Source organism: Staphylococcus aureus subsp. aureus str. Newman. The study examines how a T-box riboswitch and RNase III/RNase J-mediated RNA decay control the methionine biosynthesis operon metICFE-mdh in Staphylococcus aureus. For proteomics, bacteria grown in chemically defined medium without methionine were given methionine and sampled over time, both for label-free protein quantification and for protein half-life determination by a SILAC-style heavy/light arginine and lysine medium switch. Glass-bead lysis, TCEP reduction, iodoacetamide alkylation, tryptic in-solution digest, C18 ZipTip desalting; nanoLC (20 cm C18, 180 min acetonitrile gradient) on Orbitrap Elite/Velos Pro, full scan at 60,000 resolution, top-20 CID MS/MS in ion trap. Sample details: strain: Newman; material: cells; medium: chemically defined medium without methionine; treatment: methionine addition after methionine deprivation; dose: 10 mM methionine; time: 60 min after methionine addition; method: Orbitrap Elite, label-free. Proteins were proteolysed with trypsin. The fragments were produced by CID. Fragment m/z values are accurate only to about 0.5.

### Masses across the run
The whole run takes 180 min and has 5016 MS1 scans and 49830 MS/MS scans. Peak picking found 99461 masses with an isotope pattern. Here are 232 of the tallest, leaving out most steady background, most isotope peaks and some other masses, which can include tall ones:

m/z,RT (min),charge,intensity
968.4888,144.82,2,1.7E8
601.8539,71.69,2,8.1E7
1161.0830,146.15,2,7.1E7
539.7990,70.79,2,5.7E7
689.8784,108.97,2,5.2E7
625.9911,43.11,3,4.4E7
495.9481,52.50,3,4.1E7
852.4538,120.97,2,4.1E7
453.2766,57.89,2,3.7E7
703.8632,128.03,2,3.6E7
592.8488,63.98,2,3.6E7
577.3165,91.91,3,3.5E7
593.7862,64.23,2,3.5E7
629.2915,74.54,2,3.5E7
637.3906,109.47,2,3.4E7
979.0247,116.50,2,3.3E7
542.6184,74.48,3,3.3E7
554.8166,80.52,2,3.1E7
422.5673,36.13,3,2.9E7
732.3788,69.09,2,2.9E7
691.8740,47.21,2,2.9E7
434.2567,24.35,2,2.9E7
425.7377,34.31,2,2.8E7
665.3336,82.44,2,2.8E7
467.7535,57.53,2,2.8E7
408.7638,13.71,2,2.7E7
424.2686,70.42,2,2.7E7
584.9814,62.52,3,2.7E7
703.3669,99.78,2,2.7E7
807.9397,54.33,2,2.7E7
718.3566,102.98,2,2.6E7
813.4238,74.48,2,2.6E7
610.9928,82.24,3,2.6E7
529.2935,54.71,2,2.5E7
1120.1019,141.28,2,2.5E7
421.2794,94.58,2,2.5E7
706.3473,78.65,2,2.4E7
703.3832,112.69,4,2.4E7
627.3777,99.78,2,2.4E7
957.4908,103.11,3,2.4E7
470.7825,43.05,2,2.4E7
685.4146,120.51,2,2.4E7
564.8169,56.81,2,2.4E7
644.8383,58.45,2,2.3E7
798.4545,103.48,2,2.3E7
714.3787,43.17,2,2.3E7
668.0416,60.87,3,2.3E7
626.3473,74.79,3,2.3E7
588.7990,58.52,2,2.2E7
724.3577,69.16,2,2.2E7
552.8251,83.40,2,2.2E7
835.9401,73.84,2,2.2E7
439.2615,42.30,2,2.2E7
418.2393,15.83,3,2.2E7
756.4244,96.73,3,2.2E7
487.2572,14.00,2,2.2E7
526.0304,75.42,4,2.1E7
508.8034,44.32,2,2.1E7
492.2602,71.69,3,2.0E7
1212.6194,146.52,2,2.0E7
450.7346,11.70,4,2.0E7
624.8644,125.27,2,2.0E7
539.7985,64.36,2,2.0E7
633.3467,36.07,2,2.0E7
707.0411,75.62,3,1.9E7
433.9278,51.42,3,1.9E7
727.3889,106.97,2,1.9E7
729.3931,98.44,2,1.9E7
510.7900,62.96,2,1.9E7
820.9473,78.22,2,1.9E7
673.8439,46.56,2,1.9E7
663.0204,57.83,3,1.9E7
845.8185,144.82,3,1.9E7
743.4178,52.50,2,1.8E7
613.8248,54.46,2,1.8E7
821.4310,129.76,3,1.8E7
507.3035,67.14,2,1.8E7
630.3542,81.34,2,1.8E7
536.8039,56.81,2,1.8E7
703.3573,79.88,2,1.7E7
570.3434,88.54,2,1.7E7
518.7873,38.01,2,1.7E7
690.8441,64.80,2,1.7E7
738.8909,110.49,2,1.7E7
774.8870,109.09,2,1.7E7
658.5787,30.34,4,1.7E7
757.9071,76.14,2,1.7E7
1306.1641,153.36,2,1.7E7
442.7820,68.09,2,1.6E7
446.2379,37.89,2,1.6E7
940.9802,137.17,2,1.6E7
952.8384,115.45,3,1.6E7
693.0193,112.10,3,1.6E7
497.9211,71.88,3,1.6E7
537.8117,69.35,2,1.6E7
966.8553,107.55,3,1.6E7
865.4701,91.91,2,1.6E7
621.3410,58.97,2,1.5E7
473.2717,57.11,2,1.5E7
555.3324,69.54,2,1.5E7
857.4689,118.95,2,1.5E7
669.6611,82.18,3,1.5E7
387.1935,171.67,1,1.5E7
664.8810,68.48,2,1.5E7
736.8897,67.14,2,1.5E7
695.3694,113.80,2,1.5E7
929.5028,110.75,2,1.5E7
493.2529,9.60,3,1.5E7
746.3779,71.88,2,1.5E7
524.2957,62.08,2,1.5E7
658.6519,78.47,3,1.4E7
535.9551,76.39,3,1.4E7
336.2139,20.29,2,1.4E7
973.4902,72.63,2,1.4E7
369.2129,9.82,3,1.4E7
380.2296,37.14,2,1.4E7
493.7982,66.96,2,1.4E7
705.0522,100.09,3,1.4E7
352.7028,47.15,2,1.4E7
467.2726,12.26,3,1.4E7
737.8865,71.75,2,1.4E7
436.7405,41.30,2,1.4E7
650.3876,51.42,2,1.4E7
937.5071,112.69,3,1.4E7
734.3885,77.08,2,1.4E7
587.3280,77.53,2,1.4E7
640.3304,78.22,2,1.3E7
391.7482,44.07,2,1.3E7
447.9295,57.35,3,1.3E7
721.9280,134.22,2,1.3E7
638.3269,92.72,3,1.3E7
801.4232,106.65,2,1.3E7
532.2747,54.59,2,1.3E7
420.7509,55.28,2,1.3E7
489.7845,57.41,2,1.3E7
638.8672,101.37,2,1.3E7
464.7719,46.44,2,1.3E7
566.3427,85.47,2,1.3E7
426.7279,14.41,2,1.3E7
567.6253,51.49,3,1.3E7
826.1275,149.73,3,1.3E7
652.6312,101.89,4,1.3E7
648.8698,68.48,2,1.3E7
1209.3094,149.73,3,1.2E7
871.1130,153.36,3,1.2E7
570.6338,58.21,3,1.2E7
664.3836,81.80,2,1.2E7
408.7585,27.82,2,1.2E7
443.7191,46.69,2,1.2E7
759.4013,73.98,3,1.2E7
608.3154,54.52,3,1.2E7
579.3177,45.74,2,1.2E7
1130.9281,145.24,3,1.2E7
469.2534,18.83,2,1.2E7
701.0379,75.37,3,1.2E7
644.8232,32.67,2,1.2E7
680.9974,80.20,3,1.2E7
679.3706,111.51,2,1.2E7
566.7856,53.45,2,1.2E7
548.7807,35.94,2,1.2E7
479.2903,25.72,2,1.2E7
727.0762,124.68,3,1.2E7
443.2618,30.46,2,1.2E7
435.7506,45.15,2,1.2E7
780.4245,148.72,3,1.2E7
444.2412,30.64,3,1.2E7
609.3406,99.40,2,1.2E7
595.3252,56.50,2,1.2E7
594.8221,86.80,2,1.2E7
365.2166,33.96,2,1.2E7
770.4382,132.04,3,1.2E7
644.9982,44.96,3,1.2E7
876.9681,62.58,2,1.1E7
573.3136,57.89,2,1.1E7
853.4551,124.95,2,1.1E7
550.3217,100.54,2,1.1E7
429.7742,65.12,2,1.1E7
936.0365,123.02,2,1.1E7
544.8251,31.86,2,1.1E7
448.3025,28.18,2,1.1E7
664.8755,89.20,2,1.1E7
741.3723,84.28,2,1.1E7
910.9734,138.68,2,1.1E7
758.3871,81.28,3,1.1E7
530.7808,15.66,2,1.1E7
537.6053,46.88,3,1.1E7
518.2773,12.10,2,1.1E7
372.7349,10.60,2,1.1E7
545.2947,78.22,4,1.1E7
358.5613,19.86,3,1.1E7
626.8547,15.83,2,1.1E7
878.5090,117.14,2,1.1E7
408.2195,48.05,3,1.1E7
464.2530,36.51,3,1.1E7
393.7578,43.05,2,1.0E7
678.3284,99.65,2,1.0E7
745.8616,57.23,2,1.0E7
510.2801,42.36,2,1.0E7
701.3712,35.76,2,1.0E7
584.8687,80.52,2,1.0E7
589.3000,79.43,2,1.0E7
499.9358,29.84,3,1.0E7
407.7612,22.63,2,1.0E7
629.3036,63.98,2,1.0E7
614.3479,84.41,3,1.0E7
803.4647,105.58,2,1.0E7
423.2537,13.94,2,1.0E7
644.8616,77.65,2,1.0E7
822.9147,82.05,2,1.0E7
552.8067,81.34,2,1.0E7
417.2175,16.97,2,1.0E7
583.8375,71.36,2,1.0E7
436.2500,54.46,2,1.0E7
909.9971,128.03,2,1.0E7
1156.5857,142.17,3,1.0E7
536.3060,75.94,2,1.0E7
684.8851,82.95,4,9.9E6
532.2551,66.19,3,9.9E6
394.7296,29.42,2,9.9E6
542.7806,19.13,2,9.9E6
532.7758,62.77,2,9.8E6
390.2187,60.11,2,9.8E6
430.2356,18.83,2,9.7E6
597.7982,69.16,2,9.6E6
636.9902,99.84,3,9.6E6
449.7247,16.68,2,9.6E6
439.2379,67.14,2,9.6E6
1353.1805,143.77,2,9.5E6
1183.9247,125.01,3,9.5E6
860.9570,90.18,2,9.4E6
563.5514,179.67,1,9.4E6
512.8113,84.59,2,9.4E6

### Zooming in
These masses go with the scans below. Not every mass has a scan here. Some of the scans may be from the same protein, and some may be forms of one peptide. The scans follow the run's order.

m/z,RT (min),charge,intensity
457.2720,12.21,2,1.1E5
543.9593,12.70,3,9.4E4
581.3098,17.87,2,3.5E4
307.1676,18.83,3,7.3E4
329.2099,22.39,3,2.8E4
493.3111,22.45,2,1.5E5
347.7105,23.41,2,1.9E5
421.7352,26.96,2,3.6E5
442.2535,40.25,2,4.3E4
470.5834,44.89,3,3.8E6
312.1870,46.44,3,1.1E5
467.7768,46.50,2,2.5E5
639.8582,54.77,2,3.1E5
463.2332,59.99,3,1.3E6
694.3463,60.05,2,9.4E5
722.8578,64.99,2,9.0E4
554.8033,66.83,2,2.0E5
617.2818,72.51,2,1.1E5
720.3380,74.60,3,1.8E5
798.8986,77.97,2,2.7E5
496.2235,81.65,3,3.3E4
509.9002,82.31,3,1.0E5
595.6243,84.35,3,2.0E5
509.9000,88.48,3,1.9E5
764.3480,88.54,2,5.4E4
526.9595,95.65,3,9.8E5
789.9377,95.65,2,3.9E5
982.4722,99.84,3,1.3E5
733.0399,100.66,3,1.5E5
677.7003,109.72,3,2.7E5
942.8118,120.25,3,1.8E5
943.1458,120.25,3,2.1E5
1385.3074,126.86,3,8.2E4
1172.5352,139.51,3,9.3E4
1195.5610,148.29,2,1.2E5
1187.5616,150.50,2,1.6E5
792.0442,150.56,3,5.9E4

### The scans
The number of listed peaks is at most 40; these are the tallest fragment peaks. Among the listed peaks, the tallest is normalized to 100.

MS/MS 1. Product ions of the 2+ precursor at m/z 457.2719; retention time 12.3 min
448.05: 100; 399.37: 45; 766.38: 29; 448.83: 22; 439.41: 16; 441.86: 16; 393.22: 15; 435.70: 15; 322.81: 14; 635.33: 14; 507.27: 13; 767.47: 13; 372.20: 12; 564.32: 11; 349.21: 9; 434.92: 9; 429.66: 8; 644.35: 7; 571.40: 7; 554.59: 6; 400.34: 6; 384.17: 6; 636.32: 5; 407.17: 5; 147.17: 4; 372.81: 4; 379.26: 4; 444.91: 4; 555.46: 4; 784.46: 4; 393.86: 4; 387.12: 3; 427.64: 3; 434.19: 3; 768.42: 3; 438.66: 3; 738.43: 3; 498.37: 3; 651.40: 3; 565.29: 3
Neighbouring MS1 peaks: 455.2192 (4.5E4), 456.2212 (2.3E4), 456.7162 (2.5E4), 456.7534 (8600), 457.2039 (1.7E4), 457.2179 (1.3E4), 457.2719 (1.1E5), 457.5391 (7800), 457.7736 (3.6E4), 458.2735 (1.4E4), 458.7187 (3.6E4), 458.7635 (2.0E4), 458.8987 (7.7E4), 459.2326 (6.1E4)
Plausible peptides:
1) GIVHFGRK (75%)
Annotated peaks: 147.17 = y1 +K; 507.27 = y4 +FGR; 644.35 = y5 +H; 322.81 = y5++; 372.20 = y6++ +V; 407.17 = b4; 767.47 = b7 +FGR; 379.26 = a4; 448.05 = precursor-H2O++; 768.42 = b7 iso1

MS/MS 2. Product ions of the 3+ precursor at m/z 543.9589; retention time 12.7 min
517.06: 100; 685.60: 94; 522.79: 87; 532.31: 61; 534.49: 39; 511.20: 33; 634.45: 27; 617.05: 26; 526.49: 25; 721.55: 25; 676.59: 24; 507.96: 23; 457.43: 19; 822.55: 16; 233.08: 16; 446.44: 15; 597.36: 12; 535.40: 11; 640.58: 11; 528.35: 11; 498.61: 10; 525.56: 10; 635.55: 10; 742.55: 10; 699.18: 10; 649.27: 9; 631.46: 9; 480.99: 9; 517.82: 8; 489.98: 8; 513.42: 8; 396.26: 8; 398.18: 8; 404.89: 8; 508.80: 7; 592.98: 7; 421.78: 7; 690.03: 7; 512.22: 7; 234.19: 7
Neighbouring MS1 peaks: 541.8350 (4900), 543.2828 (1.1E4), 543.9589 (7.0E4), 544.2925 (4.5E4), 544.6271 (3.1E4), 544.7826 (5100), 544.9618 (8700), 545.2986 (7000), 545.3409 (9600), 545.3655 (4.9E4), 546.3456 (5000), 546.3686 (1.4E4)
Plausible peptides:
1) M[+15.9949]IHKAPNTSSTIVSK (99%)
Annotated peaks: 446.44 = y4; 634.45 = y6 +ST; 721.55 = y7 +S; 822.55 = y8 +T; 517.06 = y10++ +PN; 617.05 = y12++ +KA; 685.60 = y13++ +H; 457.43 = y13+++; 398.18 = b3 +M[+15.9949]IH; 526.49 = b4 +K; 597.36 = b5 +A; 404.89 = b7++ +PN; 592.98 = b11++; 699.18 = b13++ +IV; 640.58 = b12-H2O++; 690.03 = b13-H2O++; 676.59 = y13-H2O++ or b6-H2O; 635.55 = y6 iso1

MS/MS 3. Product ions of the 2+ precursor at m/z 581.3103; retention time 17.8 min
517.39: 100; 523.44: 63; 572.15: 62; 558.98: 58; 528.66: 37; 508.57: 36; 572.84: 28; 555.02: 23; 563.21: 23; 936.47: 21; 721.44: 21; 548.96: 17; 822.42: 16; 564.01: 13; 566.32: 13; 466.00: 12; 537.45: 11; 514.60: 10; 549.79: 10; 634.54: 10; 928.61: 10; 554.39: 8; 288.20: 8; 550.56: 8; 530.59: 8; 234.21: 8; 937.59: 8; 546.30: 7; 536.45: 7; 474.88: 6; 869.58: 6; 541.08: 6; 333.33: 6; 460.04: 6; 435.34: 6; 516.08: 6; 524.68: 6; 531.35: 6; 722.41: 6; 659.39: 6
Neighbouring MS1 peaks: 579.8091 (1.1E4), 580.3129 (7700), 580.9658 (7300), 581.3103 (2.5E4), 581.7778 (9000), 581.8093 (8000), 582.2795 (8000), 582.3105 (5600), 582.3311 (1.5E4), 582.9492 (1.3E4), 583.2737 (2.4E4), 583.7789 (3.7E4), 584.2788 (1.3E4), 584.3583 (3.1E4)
Against scan 2, the neutral mass is about 468.25 Da lighter. Recurring here: scan 2's y6, y7, y8 and y10++.
Plausible peptides:
1) [+57.0215]-APNTSSTIVSK (80%)
Annotated peaks: 234.21 = y2 +SK; 333.33 = y3 +V; 634.54 = y6 +STI; 721.44 = y7 +S; 822.42 = y8 +T; 936.47 = y9 +N; 517.39 = y10++ +P; 928.61 = b9; 508.57 = y10-H2O++; 572.15 = precursor-H2O++; 722.41 = y7 iso1; 937.59 = y9 iso1

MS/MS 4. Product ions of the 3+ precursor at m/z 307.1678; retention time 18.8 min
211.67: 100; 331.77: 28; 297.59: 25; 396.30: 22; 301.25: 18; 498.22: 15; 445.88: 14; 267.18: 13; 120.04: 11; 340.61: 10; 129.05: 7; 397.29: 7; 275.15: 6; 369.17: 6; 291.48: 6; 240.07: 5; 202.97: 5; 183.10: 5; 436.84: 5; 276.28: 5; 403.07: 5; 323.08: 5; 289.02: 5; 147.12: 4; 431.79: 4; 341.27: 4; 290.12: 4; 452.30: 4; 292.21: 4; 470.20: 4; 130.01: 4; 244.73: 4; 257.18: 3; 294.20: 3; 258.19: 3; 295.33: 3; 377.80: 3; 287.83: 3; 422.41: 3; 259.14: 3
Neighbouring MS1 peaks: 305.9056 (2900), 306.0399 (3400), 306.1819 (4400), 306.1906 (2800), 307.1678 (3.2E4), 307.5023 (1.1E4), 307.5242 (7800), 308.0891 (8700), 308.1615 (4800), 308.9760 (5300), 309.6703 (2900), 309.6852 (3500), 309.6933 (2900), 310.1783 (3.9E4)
Plausible peptides:
1) [-17.0265]-QSGIEFKK (95%)
Annotated peaks: 147.12 = y1 +K; 275.15 = y2 +K; 422.41 = y3 +F; 211.67 = y3++; 369.17 = b4; 498.22 = b5 +E; 267.18 = y4-H2O++; 301.25 = precursor-H2O+++; 120.04 = imm(F)

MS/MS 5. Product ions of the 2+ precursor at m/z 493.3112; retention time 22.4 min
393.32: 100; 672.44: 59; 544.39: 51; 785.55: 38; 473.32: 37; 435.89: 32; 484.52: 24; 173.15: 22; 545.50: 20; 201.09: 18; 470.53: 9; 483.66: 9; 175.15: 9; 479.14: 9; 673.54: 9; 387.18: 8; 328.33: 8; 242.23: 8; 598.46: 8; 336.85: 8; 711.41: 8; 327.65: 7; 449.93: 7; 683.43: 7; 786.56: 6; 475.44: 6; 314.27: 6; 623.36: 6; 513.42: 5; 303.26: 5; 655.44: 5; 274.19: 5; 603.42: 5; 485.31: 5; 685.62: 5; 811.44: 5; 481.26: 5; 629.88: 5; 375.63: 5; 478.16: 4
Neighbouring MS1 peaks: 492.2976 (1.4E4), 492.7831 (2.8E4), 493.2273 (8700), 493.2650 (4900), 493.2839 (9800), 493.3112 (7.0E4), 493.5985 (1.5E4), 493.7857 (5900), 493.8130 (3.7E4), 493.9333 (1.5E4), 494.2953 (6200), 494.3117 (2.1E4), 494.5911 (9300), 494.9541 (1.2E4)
Plausible peptides:
1) SIIQAGIKR (99%)
Annotated peaks: 175.15 = y1 +R; 303.26 = y2 +K; 473.32 = y4 +GI; 544.39 = y5 +A; 672.44 = y6 +Q; 336.85 = y6++; 785.55 = y7 +I; 393.32 = y7++; 449.93 = y8++ +I; 201.09 = b2 +SI; 314.27 = b3 +I; 513.42 = b5 +QA; 683.43 = b7 +GI; 811.44 = b8 +K; 173.15 = a2; 484.52 = precursor-H2O++; 545.50 = y5 iso1; 673.54 = y6 iso1; 786.56 = y7 iso1

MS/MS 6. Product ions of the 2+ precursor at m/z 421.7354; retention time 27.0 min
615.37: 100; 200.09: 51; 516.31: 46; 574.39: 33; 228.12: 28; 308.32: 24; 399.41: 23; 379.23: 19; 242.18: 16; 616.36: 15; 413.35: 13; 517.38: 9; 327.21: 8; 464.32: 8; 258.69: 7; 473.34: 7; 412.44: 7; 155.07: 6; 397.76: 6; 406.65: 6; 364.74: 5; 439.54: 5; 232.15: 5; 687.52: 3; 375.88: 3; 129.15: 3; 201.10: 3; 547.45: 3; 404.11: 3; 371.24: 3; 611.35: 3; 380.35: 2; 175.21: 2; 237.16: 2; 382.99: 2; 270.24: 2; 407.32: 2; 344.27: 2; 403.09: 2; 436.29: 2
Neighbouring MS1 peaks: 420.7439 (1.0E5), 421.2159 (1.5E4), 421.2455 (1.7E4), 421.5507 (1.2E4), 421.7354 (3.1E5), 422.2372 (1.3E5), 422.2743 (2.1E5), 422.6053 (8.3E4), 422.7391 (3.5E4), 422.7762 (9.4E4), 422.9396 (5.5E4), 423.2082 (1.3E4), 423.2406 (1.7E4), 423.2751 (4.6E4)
Plausible peptides:
1) [+57.0215]-GIVHFGR (85%)
Annotated peaks: 175.21 = y1 +R; 232.15 = y2 +G; 379.23 = y3 +F; 516.31 = y4 +H; 258.69 = y4++; 615.37 = y5 +V; 308.32 = y5++; 364.74 = y6++ +I; 228.12 = b2 +[+57.0215]-GI; 327.21 = b3 +V; 464.32 = b4 +H; 611.35 = b5 +F; 200.09 = a2; 380.35 = y3 iso1; 517.38 = y4 iso1; 616.36 = y5 iso1

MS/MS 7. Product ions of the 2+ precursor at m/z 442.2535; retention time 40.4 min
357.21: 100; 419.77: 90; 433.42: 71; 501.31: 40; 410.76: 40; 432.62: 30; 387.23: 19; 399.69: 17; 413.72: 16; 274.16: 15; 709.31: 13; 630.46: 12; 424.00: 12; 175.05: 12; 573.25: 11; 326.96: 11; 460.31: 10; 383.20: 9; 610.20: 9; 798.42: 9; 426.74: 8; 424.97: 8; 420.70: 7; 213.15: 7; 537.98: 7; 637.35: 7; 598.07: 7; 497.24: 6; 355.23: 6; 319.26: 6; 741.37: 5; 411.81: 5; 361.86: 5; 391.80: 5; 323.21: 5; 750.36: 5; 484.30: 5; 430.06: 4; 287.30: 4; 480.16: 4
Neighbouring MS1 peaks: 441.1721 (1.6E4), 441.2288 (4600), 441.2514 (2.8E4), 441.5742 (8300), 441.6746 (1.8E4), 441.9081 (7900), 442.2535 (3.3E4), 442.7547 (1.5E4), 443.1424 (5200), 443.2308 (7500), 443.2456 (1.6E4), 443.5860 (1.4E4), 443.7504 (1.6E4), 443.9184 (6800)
Plausible peptides:
1) GLT[-18.0106]ENIVR (85%)
Annotated peaks: 175.05 = y1 +R; 274.16 = y2 +V; 387.23 = y3 +I; 501.31 = y4 +N; 630.46 = y5 +E; 357.21 = y6++ +T[-18.0106]; 413.72 = y7++ +L; 383.20 = b4; 497.24 = b5 +N; 610.20 = b6 +I; 709.31 = b7 +V; 484.30 = y4-NH3; 480.16 = b5-NH3; 433.42 = precursor-H2O++

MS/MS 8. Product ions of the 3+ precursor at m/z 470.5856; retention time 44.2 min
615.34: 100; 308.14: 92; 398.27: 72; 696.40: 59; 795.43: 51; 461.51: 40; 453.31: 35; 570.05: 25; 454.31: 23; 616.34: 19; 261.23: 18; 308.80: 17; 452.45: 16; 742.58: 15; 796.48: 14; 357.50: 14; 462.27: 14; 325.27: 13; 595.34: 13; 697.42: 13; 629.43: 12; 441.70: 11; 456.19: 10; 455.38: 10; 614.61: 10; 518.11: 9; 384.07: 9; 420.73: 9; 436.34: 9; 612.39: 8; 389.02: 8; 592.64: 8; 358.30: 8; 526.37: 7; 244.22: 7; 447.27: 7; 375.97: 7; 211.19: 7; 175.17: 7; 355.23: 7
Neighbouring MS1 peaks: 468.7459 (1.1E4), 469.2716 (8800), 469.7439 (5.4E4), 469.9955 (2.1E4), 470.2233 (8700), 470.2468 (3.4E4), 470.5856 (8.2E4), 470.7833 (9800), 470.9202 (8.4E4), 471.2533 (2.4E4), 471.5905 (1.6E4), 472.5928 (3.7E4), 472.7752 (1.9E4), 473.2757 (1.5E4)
Plausible peptides:
1) KYFASVVPAADNK (99%)
Annotated peaks: 261.23 = y2 +NK; 375.97 = y3 +D; 447.27 = y4 +A; 615.34 = y6 +PA; 308.14 = y6++; 696.40 = b6; 795.43 = b7 +V; 398.27 = b7++; 244.22 = y2-NH3; 518.11 = b10++ or y5; 616.34 = y6 iso1; 697.42 = b6 iso1; 796.48 = b7 iso1

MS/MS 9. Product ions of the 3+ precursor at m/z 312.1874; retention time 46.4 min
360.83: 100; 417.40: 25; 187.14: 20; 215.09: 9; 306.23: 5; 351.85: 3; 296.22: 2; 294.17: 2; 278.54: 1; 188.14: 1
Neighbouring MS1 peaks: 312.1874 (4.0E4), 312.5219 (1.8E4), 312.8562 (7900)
Plausible peptides:
1) TLEFLRR (85%)
Annotated peaks: 296.22 = y4++; 360.83 = y5++ +E; 417.40 = y6++ +L; 215.09 = b2 +TL; 351.85 = y5-H2O++; 187.14 = a2; 306.23 = precursor-H2O+++

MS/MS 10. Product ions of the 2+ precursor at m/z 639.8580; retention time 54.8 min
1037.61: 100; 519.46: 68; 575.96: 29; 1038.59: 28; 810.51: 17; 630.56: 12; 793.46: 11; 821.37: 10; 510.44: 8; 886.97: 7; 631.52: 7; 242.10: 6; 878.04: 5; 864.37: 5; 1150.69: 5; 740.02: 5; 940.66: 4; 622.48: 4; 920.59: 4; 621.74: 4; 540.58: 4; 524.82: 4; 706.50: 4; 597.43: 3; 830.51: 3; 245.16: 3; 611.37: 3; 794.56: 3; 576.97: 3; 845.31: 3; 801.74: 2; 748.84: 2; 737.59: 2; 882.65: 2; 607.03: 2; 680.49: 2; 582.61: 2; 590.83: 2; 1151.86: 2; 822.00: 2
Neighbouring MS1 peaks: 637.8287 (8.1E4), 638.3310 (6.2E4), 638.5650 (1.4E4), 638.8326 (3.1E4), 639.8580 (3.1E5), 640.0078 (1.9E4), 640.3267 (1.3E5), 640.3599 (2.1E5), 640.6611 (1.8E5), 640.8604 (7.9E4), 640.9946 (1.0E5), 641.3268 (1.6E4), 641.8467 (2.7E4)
Plausible peptides:
1) KIPFSPEYVAK (99%)
Annotated peaks: 706.50 = y6; 793.46 = y7 +S; 940.66 = y8 +F; 1037.61 = y9 +P; 519.46 = y9++; 1150.69 = y10 +I; 575.96 = y10++; 794.56 = y7 iso1; 1038.59 = y9 iso1; 1151.86 = y10 iso1

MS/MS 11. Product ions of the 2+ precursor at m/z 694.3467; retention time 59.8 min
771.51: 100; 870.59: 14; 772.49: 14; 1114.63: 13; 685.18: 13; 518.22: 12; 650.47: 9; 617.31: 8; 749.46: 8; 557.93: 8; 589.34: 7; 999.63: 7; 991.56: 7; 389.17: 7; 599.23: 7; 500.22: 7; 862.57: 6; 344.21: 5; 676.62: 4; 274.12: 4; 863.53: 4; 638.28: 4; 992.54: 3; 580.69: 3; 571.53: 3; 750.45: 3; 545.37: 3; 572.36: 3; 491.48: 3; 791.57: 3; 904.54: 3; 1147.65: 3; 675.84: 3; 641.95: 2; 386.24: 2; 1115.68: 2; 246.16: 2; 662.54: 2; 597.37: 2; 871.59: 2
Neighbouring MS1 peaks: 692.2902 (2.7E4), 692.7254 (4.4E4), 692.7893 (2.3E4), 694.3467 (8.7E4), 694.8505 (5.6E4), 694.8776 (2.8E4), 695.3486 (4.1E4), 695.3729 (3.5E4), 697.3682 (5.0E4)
Plausible peptides:
1) SWDEVPEEIKR (99%)
Annotated peaks: 545.37 = y4; 771.51 = y6 +PE; 386.24 = y6++; 870.59 = y7 +V; 999.63 = y8 +E; 1114.63 = y9 +D; 557.93 = y9++; 274.12 = b2 +SW; 389.17 = b3 +D; 518.22 = b4 +E; 617.31 = b5 +V; 500.22 = b4-H2O; 599.23 = b5-H2O; 246.16 = a2; 589.34 = a5; 685.18 = precursor-H2O++; 772.49 = y6 iso1; 871.59 = y7 iso1; 1115.68 = y9 iso1

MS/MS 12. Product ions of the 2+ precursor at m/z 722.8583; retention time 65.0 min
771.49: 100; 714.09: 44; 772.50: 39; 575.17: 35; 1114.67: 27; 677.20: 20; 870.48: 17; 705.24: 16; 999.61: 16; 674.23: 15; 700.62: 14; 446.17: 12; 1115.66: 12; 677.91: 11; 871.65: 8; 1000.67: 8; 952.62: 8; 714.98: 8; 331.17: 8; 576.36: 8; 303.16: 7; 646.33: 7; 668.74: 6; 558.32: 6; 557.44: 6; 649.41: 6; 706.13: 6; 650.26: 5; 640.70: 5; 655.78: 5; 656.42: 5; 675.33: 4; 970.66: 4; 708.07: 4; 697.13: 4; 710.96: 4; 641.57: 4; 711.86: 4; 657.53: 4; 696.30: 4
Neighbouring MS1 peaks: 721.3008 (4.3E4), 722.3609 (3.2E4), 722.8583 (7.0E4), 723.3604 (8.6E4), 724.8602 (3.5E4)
Relative to scan 11, the neutral mass is about 57.02 Da heavier. The peaks in common include scan 11's y6, y7, y8 and y9. Moved by the same mass: that scan's b2 to 331.17, b3 to 446.17, b4 to 575.17.
Plausible peptides:
1) [+57.0215]-SWDEVPEEIKR (70%)
Annotated peaks: 771.49 = y6; 870.48 = y7 +V; 999.61 = y8 +E; 1114.67 = y9 +D; 331.17 = b2 +[+57.0215]-SW; 446.17 = b3 +D; 575.17 = b4 +E; 646.33 = a5; 674.23 = b5 or y5; 714.09 = precursor-H2O++; 576.36 = b4 iso1; 772.50 = y6 iso1; 871.65 = y7 iso1; 1000.67 = y8 iso1; 1115.66 = y9 iso1

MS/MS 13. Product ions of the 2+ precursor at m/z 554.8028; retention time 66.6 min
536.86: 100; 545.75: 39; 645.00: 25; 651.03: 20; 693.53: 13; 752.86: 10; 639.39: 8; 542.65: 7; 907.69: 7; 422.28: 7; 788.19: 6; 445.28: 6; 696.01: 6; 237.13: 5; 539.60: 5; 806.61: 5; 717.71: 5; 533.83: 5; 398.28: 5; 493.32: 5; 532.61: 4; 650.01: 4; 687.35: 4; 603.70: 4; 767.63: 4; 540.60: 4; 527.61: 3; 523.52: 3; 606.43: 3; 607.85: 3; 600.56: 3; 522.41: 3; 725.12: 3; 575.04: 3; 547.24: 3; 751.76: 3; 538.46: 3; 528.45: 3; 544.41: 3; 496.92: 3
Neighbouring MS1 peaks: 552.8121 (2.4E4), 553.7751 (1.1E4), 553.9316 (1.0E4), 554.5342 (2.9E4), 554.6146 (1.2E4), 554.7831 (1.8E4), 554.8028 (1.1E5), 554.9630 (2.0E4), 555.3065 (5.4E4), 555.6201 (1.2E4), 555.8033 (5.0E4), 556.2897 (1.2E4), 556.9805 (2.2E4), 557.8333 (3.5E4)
Plausible peptides:
1) [+57.0215]-GSTLSIAFAGK (65%)
Annotated peaks: 422.28 = y4; 493.32 = y5 +A; 606.43 = y6 +I; 693.53 = y7 +S; 907.69 = y9 +TL; 687.35 = b7; 398.28 = b4-H2O; 545.75 = precursor-H2O++

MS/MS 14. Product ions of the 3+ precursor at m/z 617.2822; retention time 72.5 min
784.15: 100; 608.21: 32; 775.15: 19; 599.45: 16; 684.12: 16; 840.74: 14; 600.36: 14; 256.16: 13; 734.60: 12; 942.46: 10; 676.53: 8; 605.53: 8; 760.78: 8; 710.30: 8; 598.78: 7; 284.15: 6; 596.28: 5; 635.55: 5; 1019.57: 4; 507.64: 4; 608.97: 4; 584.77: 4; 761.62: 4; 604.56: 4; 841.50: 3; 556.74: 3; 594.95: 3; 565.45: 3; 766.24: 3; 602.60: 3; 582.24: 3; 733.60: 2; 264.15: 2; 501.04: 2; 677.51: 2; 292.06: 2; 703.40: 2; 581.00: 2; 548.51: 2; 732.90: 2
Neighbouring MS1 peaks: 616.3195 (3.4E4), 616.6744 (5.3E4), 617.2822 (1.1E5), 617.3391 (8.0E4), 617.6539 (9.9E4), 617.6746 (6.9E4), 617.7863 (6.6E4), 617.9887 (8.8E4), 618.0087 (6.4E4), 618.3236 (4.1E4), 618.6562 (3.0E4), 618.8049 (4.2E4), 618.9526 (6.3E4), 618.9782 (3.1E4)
Plausible peptides: no peptide assigned

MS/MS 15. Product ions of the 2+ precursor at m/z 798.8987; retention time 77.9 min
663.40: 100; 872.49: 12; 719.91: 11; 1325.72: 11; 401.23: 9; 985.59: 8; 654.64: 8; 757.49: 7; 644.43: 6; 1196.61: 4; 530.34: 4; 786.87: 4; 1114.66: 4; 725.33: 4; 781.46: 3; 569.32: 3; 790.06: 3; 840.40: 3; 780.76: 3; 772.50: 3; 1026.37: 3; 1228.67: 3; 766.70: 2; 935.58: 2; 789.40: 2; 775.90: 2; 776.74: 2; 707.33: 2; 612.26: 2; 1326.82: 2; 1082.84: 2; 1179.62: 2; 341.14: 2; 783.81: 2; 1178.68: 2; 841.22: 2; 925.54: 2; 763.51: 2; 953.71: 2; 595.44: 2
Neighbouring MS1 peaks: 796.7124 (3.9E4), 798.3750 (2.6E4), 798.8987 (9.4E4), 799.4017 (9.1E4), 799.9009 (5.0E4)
Plausible peptides:
1) TGLPNELDLNEPER (99%)
Annotated peaks: 401.23 = y3 +PER; 530.34 = y4 +E; 644.43 = y5 +N; 757.49 = y6 +L; 872.49 = y7 +D; 985.59 = y8 +L; 1114.66 = y9 +E; 1228.67 = y10 +N; 1325.72 = y11 +P; 663.40 = y11++; 719.91 = y12++ +L; 612.26 = b6; 725.33 = b7 +L; 840.40 = b8 +D; 1196.61 = b11 +LNE; 595.44 = b6-NH3; 707.33 = b7-H2O; 935.58 = b9-H2O; 1178.68 = b11-H2O; 1179.62 = b11-NH3; 790.06 = precursor-H2O++; 841.22 = b8 iso1; 1326.82 = y11 iso1

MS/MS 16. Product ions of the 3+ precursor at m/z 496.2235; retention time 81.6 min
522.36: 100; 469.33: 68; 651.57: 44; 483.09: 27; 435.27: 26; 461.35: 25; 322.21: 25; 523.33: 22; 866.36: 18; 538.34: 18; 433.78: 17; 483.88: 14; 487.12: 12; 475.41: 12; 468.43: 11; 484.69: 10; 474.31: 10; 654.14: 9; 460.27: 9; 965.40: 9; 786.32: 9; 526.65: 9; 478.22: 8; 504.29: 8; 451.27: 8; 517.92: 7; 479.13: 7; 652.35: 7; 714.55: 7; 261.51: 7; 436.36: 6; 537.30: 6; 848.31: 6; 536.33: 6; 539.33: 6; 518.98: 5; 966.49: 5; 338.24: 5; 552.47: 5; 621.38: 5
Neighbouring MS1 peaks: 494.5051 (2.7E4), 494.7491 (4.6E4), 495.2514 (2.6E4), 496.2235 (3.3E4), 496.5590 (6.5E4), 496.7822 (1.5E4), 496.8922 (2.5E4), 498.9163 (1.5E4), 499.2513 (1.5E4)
Plausible peptides:
1) YGFH[+15.9949]DDDVSIFR (25%)
Annotated peaks: 322.21 = y2 +FR; 435.27 = y3 +I; 522.36 = y4 +S; 621.38 = y5 +V; 866.36 = b7; 433.78 = b7++; 965.40 = b8 +V; 483.09 = b8++; 526.65 = b9++ +S; 504.29 = y4-H2O; 848.31 = b7-H2O; 474.31 = b8-H2O++; 517.92 = b9-H2O++; 436.36 = y3 iso1; 523.33 = y4 iso1

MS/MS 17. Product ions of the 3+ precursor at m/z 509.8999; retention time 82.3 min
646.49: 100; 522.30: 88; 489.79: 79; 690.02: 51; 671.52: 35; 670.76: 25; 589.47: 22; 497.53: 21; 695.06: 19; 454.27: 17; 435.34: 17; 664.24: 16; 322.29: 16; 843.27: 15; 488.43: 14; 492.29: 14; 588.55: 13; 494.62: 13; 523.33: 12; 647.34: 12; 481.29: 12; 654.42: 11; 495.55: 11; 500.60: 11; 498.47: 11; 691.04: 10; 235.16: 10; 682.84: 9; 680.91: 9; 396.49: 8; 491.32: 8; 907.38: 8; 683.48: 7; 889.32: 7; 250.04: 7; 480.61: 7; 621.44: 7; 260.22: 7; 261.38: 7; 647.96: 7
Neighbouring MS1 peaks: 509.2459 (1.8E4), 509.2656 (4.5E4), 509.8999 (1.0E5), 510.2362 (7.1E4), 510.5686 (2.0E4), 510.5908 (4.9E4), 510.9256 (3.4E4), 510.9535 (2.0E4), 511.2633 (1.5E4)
Plausible peptides:
1) YGFH[+57.0215]DDDVSIFR (40%)
2) [+57.0215]-YGFHDDDVSIFR (20%)
3) YGFHD[+57.0215]DDVSIFR (10%)
Annotated peaks for the first candidate: 322.29 = y2 +FR; 435.34 = y3 +I; 522.30 = y4 +S; 621.44 = y5 +V; 654.42 = y10++; 682.84 = y11++ +G; 907.38 = b7; 454.27 = b7++; 889.32 = b7-H2O; 523.33 = y4 iso1

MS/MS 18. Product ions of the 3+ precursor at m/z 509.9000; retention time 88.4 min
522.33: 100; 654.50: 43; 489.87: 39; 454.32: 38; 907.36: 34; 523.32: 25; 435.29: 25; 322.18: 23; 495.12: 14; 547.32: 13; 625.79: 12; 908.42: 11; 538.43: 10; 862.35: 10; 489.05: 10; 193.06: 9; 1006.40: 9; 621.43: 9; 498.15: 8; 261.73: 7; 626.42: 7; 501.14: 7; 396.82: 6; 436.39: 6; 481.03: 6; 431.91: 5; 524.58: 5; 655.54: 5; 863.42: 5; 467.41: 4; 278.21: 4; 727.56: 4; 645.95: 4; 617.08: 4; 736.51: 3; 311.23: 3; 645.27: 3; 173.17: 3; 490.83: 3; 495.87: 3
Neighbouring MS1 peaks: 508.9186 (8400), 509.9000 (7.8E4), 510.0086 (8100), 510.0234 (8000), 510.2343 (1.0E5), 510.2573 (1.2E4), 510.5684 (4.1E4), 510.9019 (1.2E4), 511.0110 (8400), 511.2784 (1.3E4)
Plausible peptides:
1) [+57.0215]-YGFHDDDVSIFR (85%)
Annotated peaks: 322.18 = y2 +FR; 435.29 = y3 +I; 522.33 = y4 +S; 261.73 = y4++; 621.43 = y5 +V; 311.23 = y5++; 736.51 = y6 +D; 625.79 = y10++; 654.50 = y11++ +G; 278.21 = b2 +[+57.0215]-YG; 396.82 = b6++; 907.36 = b7 +D; 454.32 = b7++; 1006.40 = b8 +V; 547.32 = b9++ +S; 538.43 = b9-H2O++; 193.06 = a1; 436.39 = y3 iso1; 523.32 = y4 iso1; 908.42 = b7 iso1

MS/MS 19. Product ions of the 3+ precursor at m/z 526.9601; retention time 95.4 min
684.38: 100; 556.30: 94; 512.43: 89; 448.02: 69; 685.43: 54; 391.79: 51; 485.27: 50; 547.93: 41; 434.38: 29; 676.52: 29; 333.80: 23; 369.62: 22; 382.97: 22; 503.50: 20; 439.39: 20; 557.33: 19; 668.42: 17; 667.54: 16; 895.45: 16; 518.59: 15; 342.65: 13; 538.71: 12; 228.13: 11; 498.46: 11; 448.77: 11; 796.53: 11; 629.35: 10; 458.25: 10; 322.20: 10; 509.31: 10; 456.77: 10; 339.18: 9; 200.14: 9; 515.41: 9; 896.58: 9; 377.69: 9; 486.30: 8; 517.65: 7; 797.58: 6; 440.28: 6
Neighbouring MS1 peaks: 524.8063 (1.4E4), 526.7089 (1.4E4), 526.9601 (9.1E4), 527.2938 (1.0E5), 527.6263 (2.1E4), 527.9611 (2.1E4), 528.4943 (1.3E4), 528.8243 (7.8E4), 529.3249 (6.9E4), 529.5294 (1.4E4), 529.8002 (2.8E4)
Plausible peptides:
1) NIKLDTPLQAYFR (99%)
Annotated peaks: 322.20 = y2 +FR; 485.27 = y3 +Y; 556.30 = y4 +A; 684.38 = y5 +Q; 342.65 = y5++; 448.02 = y7++ +PL; 498.46 = y8++ +T; 676.52 = y11++ +KLD; 228.13 = b2 +NI; 391.79 = b7++; 895.45 = b8 +L; 512.43 = b9++ +Q; 547.93 = b10++ +A; 629.35 = b11++ +Y; 667.54 = y11-H2O++; 339.18 = b3-NH3; 382.97 = b7-H2O++; 503.50 = b9-H2O++; 200.14 = a2; 439.39 = b8-H2O++ or y7-NH3++; 486.30 = y3 iso1; 557.33 = y4 iso1; 896.58 = b8 iso1

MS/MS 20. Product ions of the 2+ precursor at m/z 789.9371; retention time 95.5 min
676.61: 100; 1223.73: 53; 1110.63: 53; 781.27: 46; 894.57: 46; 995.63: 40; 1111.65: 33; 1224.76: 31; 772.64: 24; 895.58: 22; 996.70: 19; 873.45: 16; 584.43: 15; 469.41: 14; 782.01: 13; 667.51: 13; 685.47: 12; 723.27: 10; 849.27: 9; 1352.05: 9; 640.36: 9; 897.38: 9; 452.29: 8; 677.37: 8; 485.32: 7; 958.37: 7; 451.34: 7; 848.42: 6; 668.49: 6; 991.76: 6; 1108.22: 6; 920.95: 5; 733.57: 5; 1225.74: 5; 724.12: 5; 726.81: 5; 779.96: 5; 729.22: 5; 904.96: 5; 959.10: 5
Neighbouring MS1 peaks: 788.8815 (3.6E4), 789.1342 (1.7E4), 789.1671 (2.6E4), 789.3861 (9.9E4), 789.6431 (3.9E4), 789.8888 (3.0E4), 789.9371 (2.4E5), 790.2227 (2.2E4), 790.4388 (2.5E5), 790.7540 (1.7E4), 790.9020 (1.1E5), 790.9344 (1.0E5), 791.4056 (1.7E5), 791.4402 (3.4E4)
Plausible peptides:
1) NIKLDTPLQAYFR (99%)
Annotated peaks: 485.32 = y3 +YFR; 894.57 = y7; 995.63 = y8 +T; 1110.63 = y9 +D; 1223.73 = y10 +L; 676.61 = y11++ +K; 469.41 = b4; 584.43 = b5 +D; 685.47 = b6 +T; 451.34 = b4-H2O; 452.29 = b4-NH3; 667.51 = b6-H2O or y11-H2O++; 781.27 = precursor-H2O++; 996.70 = y8 iso1; 1111.65 = y9 iso1; 1224.76 = y10 iso1

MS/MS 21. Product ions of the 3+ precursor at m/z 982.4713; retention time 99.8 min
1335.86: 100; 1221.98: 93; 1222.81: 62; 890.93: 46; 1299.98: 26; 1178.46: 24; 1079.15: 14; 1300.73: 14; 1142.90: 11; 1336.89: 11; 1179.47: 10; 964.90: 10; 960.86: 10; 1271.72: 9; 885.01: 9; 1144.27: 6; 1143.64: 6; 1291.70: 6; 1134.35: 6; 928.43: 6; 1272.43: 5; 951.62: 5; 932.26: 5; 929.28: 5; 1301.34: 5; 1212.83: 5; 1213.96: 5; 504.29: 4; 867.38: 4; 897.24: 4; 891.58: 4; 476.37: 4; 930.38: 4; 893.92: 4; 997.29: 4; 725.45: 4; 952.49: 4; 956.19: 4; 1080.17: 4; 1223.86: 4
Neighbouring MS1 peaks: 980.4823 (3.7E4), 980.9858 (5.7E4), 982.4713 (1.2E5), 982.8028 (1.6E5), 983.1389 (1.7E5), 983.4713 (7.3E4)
Plausible peptides:
1) YLAGVSAQYESEVVYHNMEKELEEK (90%)
Annotated peaks: 725.45 = y11++; 997.29 = y16++; 1142.90 = y18++ +QY; 1178.46 = y19++ +A; 1221.98 = y20++ +S; 1299.98 = y22++ +GV; 504.29 = b5; 956.19 = b17++; 1335.86 = b23++

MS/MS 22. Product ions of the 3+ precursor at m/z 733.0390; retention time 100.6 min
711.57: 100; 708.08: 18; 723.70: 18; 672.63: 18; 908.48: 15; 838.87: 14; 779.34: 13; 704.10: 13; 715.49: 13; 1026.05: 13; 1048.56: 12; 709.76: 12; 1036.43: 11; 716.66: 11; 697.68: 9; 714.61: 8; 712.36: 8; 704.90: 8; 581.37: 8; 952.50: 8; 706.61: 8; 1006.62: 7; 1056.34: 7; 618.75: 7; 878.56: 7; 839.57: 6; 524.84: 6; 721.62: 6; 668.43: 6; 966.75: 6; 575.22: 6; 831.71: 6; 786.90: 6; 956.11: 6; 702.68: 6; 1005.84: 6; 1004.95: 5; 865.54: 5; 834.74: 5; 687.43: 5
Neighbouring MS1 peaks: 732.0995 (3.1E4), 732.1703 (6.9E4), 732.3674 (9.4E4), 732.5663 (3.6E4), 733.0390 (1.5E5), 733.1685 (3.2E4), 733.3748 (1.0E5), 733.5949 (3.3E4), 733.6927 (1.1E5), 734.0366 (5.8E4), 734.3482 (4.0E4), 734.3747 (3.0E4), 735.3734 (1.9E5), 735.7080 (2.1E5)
Plausible peptides:
1) GIIFKDTDSALQENEELFK (90%)
Annotated peaks: 779.34 = y6; 908.48 = y7 +E; 1036.43 = y8 +Q; 575.22 = y9++ +L; 711.57 = y12++ +DSA; 1048.56 = b10; 524.84 = b10++; 581.37 = b11++ +L; 709.76 = b13++ +QE; 952.50 = b17++; 1026.05 = b18++ +F

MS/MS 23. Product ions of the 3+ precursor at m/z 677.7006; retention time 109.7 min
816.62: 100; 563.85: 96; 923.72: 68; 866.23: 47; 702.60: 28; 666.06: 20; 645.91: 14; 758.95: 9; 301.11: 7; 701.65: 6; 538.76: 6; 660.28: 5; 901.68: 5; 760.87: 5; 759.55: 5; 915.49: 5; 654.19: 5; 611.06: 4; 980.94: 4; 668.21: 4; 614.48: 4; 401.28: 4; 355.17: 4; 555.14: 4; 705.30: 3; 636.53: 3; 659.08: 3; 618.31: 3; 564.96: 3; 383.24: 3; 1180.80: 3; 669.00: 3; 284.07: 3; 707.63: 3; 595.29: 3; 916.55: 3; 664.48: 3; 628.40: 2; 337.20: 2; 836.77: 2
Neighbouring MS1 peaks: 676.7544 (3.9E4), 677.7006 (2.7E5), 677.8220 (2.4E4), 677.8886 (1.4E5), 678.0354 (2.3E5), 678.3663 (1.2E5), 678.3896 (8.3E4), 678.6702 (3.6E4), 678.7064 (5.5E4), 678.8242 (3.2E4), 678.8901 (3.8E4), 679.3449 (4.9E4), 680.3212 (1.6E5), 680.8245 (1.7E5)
Plausible peptides:
1) ANDVDILTIGQYLQPSRK (99%)
Annotated peaks: 595.29 = y10++; 645.91 = y11++ +T; 702.60 = y12++ +L; 758.95 = y13++ +I; 816.62 = y14++ +D; 866.23 = y15++ +V; 923.72 = y16++ +D; 301.11 = b3 +AND; 628.40 = b6 +VDI; 284.07 = b3-NH3; 383.24 = b4-NH3

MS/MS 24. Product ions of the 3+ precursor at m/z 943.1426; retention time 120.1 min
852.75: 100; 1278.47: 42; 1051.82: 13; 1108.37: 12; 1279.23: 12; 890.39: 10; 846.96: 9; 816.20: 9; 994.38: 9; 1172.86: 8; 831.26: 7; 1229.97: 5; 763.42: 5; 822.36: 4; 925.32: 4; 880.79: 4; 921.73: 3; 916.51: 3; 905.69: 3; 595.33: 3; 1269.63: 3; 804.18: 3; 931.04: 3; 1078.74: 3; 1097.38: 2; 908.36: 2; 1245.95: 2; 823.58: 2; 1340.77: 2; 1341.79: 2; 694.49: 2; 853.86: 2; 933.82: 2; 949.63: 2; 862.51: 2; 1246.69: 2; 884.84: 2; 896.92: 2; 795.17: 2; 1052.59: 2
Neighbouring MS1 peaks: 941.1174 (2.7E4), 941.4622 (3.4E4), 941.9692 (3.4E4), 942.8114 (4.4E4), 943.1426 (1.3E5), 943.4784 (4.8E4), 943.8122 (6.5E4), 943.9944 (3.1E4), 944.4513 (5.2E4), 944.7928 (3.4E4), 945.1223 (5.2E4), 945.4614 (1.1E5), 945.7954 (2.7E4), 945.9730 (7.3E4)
Plausible peptides:
1) TGLPNELDLN[+0.9840]EPERVAESVELM[+15.9949]NLK (70%)
2) TGLPNELDLNEPERVAESVELM[+15.9949]NLK at M+1 (10%)
3) TGLPN[+0.9840]ELDLNEPERVAESVELM[+15.9949]NLK (5%)
Annotated peaks for the first candidate: 763.42 = y6; 862.51 = y7 +V; 949.63 = y8 +S; 1078.74 = y9 +E; 816.20 = y14++; 880.79 = y15++ +E; 994.38 = y17++ +LN[+0.9840]; 1051.82 = y18++ +D; 1108.37 = y19++ +L; 1278.47 = y22++ +PNE; 852.75 = y22+++; 890.39 = y23+++ +L; 846.96 = y22-H2O+++; 595.33 = b6-NH3; 822.36 = b8-H2O

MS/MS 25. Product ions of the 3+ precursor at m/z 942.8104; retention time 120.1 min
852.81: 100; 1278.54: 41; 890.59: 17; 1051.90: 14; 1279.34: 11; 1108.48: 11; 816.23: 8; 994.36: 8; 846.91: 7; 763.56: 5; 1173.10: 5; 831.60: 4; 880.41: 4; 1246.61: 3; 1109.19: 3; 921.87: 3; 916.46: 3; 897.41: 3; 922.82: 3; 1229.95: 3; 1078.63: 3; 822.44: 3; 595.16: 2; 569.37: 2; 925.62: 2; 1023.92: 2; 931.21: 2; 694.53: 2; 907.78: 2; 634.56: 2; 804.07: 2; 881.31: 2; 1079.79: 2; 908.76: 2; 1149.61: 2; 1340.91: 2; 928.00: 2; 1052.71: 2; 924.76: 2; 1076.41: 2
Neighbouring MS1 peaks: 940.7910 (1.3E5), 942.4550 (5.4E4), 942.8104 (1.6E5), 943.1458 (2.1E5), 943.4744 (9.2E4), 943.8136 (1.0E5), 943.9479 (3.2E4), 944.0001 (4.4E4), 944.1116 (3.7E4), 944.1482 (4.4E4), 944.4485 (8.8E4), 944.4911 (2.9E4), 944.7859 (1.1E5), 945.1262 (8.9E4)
Plausible peptides:
1) TGLPNELDLNEPERVAESVELM[+15.9949]NLK (99%)
Annotated peaks: 763.56 = y6; 1078.63 = y9 +ESV; 816.23 = y14++; 880.41 = y15++ +E; 994.36 = y17++ +LN; 1051.90 = y18++ +D; 1108.48 = y19++ +L; 1229.95 = y21++ +NE; 1278.54 = y22++ +P; 852.81 = y22+++; 890.59 = y23+++ +L; 822.44 = b8-H2O; 1079.79 = y9 iso1

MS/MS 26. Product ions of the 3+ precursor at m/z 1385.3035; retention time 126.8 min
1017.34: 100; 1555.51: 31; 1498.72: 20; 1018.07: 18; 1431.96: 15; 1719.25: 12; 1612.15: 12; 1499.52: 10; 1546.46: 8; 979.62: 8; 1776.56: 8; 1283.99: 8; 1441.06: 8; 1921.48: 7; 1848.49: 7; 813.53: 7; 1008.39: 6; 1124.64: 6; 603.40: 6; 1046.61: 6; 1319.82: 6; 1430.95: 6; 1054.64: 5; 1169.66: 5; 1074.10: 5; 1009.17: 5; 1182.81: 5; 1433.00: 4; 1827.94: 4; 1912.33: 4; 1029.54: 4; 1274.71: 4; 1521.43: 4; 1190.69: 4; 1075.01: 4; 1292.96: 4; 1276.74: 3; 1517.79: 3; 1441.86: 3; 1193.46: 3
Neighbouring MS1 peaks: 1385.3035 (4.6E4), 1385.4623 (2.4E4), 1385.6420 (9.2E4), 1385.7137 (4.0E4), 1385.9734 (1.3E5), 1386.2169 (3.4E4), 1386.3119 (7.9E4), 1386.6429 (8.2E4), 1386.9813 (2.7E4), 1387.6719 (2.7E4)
Plausible peptides:
1) SNIEC[+57.0215]DTLILDNESTSDTIPYNEVFNDQISLEHEAK (90%)
Annotated peaks: 813.53 = y7; 1054.64 = y9 +QI; 1169.66 = y10 +D; 1017.34 = y17++; 1441.06 = y25++; 1046.61 = b9; 1274.71 = b11 +LD; 1517.79 = b13 +NE; 1431.96 = y25-H2O++; 1029.54 = b9-NH3; 1182.81 = b21-H2O++

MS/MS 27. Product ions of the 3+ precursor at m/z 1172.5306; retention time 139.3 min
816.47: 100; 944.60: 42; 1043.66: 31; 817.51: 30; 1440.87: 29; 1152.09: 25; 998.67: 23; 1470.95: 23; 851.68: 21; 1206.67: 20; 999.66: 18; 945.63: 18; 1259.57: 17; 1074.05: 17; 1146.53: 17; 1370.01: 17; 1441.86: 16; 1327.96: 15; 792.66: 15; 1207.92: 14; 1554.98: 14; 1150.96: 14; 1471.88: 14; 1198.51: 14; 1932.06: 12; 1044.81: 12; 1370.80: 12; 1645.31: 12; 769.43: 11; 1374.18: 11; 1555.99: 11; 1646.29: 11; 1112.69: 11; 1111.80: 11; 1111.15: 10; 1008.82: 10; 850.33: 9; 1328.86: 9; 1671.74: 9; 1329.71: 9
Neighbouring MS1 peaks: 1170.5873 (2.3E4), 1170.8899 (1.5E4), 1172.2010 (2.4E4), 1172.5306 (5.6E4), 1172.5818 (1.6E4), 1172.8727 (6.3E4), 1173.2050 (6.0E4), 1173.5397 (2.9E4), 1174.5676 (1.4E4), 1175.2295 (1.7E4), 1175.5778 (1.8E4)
Plausible peptides:
1) MPM[+15.9949]PQ[-17.0265]WGGDLSELNFDDITYYVKPSEQAER (10%)
2) M[+15.9949]PMPQ[-17.0265]WGGDLSELNFDDITYYVKPSEQAER (10%)
3) M[+15.9949]PMPQWGGDLSELN[-17.0265]FDDITYYVKPSEQAER (5%)
Annotated peaks for the first candidate: 816.47 = y7; 944.60 = y8 +K; 1043.66 = y9 +V; 1206.67 = y10 +Y; 1370.01 = y11 +Y; 1470.95 = y12 +T; 792.66 = y13++ +I; 850.33 = y14++ +D; 1259.57 = y21++; 1112.69 = b10; 1074.05 = b19++; 817.51 = y7 iso1; 945.63 = y8 iso1; 1044.81 = y9 iso1; 1471.88 = y12 iso1

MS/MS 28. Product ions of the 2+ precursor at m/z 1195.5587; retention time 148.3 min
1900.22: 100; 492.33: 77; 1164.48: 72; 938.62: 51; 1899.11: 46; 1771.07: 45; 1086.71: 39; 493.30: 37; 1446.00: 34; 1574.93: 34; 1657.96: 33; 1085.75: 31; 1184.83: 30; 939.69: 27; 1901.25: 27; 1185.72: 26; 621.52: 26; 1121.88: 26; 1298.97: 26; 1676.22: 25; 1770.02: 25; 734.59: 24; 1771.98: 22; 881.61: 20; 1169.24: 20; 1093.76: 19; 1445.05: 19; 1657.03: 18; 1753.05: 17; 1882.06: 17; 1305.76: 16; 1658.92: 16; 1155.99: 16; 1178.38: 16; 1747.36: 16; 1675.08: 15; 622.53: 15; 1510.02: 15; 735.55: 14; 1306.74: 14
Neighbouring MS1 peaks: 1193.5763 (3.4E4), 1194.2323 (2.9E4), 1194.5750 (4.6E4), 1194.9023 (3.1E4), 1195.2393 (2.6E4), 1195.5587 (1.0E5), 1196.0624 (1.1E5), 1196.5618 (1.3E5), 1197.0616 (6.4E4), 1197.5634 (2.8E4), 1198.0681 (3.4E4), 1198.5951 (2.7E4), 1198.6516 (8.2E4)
Plausible peptides:
1) GISEEEATEM[+15.9949]IVM[+15.9949]GFIEPFTK (99%)
Annotated peaks: 492.33 = y4; 621.52 = y5 +E; 734.59 = y6 +I; 881.61 = y7 +F; 938.62 = y8 +G; 1085.75 = y9 +M[+15.9949]; 1184.83 = y10 +V; 1445.05 = y12 +M[+15.9949]I; 1675.08 = y14 +TE; 1093.76 = b10; 1305.76 = b12 +IV; 1770.02 = b16; 1899.11 = b17 +E; 1657.96 = y14-NH3; 1657.03 = b15 or y14-H2O; 735.55 = y6 iso1; 939.69 = y8 iso1; 1185.72 = y10 iso1; 1306.74 = b12 iso1; 1658.92 = y14-NH3 iso1

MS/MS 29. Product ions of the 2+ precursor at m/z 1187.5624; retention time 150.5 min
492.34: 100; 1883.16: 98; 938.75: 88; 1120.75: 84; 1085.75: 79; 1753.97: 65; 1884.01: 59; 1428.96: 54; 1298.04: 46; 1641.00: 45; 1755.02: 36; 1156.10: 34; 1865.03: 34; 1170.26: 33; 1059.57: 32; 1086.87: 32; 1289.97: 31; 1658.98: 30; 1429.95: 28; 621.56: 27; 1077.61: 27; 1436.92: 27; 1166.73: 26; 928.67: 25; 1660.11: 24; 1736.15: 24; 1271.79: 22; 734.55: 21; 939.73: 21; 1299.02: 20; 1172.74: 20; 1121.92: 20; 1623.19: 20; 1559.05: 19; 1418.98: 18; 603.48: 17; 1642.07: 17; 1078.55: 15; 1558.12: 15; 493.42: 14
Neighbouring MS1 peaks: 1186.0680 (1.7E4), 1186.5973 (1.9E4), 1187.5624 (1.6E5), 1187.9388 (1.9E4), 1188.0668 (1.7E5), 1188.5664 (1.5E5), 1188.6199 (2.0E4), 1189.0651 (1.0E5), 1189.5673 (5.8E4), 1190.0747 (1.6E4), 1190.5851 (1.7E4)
Relative to scan 28, the neutral mass is about 15.99 Da lighter. The peaks in common include that scan's y4, y5, y6, y8 and y9. Moved by the same mass: scan 28's b10 to 1077.61, b12 to 1289.97, b16 to 1753.97, b17 to 1883.16, y12 to 1428.96.
Plausible peptides:
1) GISEEEATEMIVM[+15.9949]GFIEPFTK (90%)
Annotated peaks: 492.34 = y4; 621.56 = y5 +E; 734.55 = y6 +I; 938.75 = y8 +GF; 1085.75 = y9 +M[+15.9949]; 1298.04 = y11 +IV; 1428.96 = y12 +M; 1558.12 = y13 +E; 1658.98 = y14 +T; 1077.61 = b10; 1289.97 = b12 +IV; 1436.92 = b13 +M[+15.9949]; 1641.00 = b15 +GF; 1753.97 = b16 +I; 1883.16 = b17 +E; 603.48 = y5-H2O; 1166.73 = y10-H2O; 928.67 = b9-H2O; 1172.74 = b11-H2O; 1271.79 = b12-H2O; 1418.98 = b13-H2O; 1736.15 = b16-H2O; 1865.03 = b17-H2O; 493.42 = y4 iso1; 939.73 = y8 iso1; 1078.55 = b10 iso1; 1086.87 = y9 iso1; 1299.02 = y11 iso1; 1429.95 = y12 iso1; 1642.07 = b15 iso1; 1660.11 = y14 iso1; 1755.02 = b16 iso1; 1884.01 = b17 iso1

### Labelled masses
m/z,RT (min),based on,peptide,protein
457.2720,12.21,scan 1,GIVHFGRK (uncertain),"SAV0846, if the peptide is right"
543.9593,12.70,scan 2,M[+15.9949]IHKAPNTSSTIVSK,SAV0846
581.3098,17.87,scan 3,[+57.0215]-APNTSSTIVSK (uncertain),"SAV0846, if the peptide is right"
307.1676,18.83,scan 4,[-17.0265]-QSGIEFKK,comEB
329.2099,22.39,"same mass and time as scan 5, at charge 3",SIIQAGIKR,comEB
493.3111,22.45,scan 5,SIIQAGIKR,comEB
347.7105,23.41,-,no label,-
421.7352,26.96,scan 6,[+57.0215]-GIVHFGR,SAV0846
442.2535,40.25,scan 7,GLT[-18.0106]ENIVR,SAV0846
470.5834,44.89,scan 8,KYFASVVPAADNK,SAV0846
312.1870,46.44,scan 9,TLEFLRR,lipA
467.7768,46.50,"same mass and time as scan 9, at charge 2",TLEFLRR,lipA
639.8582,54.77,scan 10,KIPFSPEYVAK,comEB
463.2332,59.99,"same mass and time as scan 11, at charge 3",SWDEVPEEIKR,SAV0846
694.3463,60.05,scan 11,SWDEVPEEIKR,SAV0846
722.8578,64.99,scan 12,[+57.0215]-SWDEVPEEIKR (uncertain),"SAV0846, if the peptide is right"
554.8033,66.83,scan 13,[+57.0215]-GSTLSIAFAGK (uncertain),"SAV0846, if the peptide is right"
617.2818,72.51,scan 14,no label,-
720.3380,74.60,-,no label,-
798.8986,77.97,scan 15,TGLPNELDLNEPER,lipA
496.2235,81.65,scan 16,YGFH[+15.9949]DDDVSIFR (only a guess),"SAV0846, if the peptide is right"
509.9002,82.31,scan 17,YGFH[+57.0215]DDDVSIFR (only a guess),"SAV0846, if the peptide is right"
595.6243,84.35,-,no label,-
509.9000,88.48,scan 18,[+57.0215]-YGFHDDDVSIFR,SAV0846
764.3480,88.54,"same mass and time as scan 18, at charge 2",[+57.0215]-YGFHDDDVSIFR,SAV0846
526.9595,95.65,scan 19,NIKLDTPLQAYFR,SAV0846
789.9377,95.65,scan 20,NIKLDTPLQAYFR,SAV0846
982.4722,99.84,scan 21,YLAGVSAQYESEVVYHNMEKELEEK,SAV0846
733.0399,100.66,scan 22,GIIFKDTDSALQENEELFK,SAV0846
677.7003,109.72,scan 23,ANDVDILTIGQYLQPSRK,lipA
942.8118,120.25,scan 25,TGLPNELDLNEPERVAESVELM[+15.9949]NLK,lipA
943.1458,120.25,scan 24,TGLPNELDLN[+0.9840]EPERVAESVELM[+15.9949]NLK (uncertain),lipA
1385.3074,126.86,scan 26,SNIEC[+57.0215]DTLILDNESTSDTIPYNEVFNDQISLEHEAK,SAV0846
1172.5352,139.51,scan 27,MPM[+15.9949]PQ[-17.0265]WGGDLSELNFDDITYYVKPSEQAER (only a guess),"SAV0846, if the peptide is right"
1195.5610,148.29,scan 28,GISEEEATEM[+15.9949]IVM[+15.9949]GFIEPFTK,SAV0846
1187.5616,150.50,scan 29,GISEEEATEMIVM[+15.9949]GFIEPFTK,SAV0846
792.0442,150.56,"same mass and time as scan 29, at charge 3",GISEEEATEMIVM[+15.9949]GFIEPFTK,SAV0846

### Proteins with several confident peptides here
- Scans 2, 6, 7, 8, 11, 18, 19, 20, 21, 22, 26, 28 and 29: 11 peptides of Iron-sulfur cluster assembly SufBD family protein SAV0846 (SAV0846, Q99VF9). These scans cover residues 13-24, 28-35, 91-101, 115-171, 191-203, 331-345, 358-364, 371-406 and 422-442 of its 465 residues. Scans 1, 3, 12, 13, 16, 17 and 27 may belong here too.
- Scans 4, 5 and 10: 3 peptides of ComE operon protein 2 (comEB, A0A0H3K8F5). These scans cover residues 104-112 and 131-148 of its 153 residues.
- Scans 9, 15, 23, 24 and 25: 4 peptides of Lipoyl synthase (lipA, A6QFD6). These scans cover residues 79-103, 187-193 and 227-244 of its 305 residues.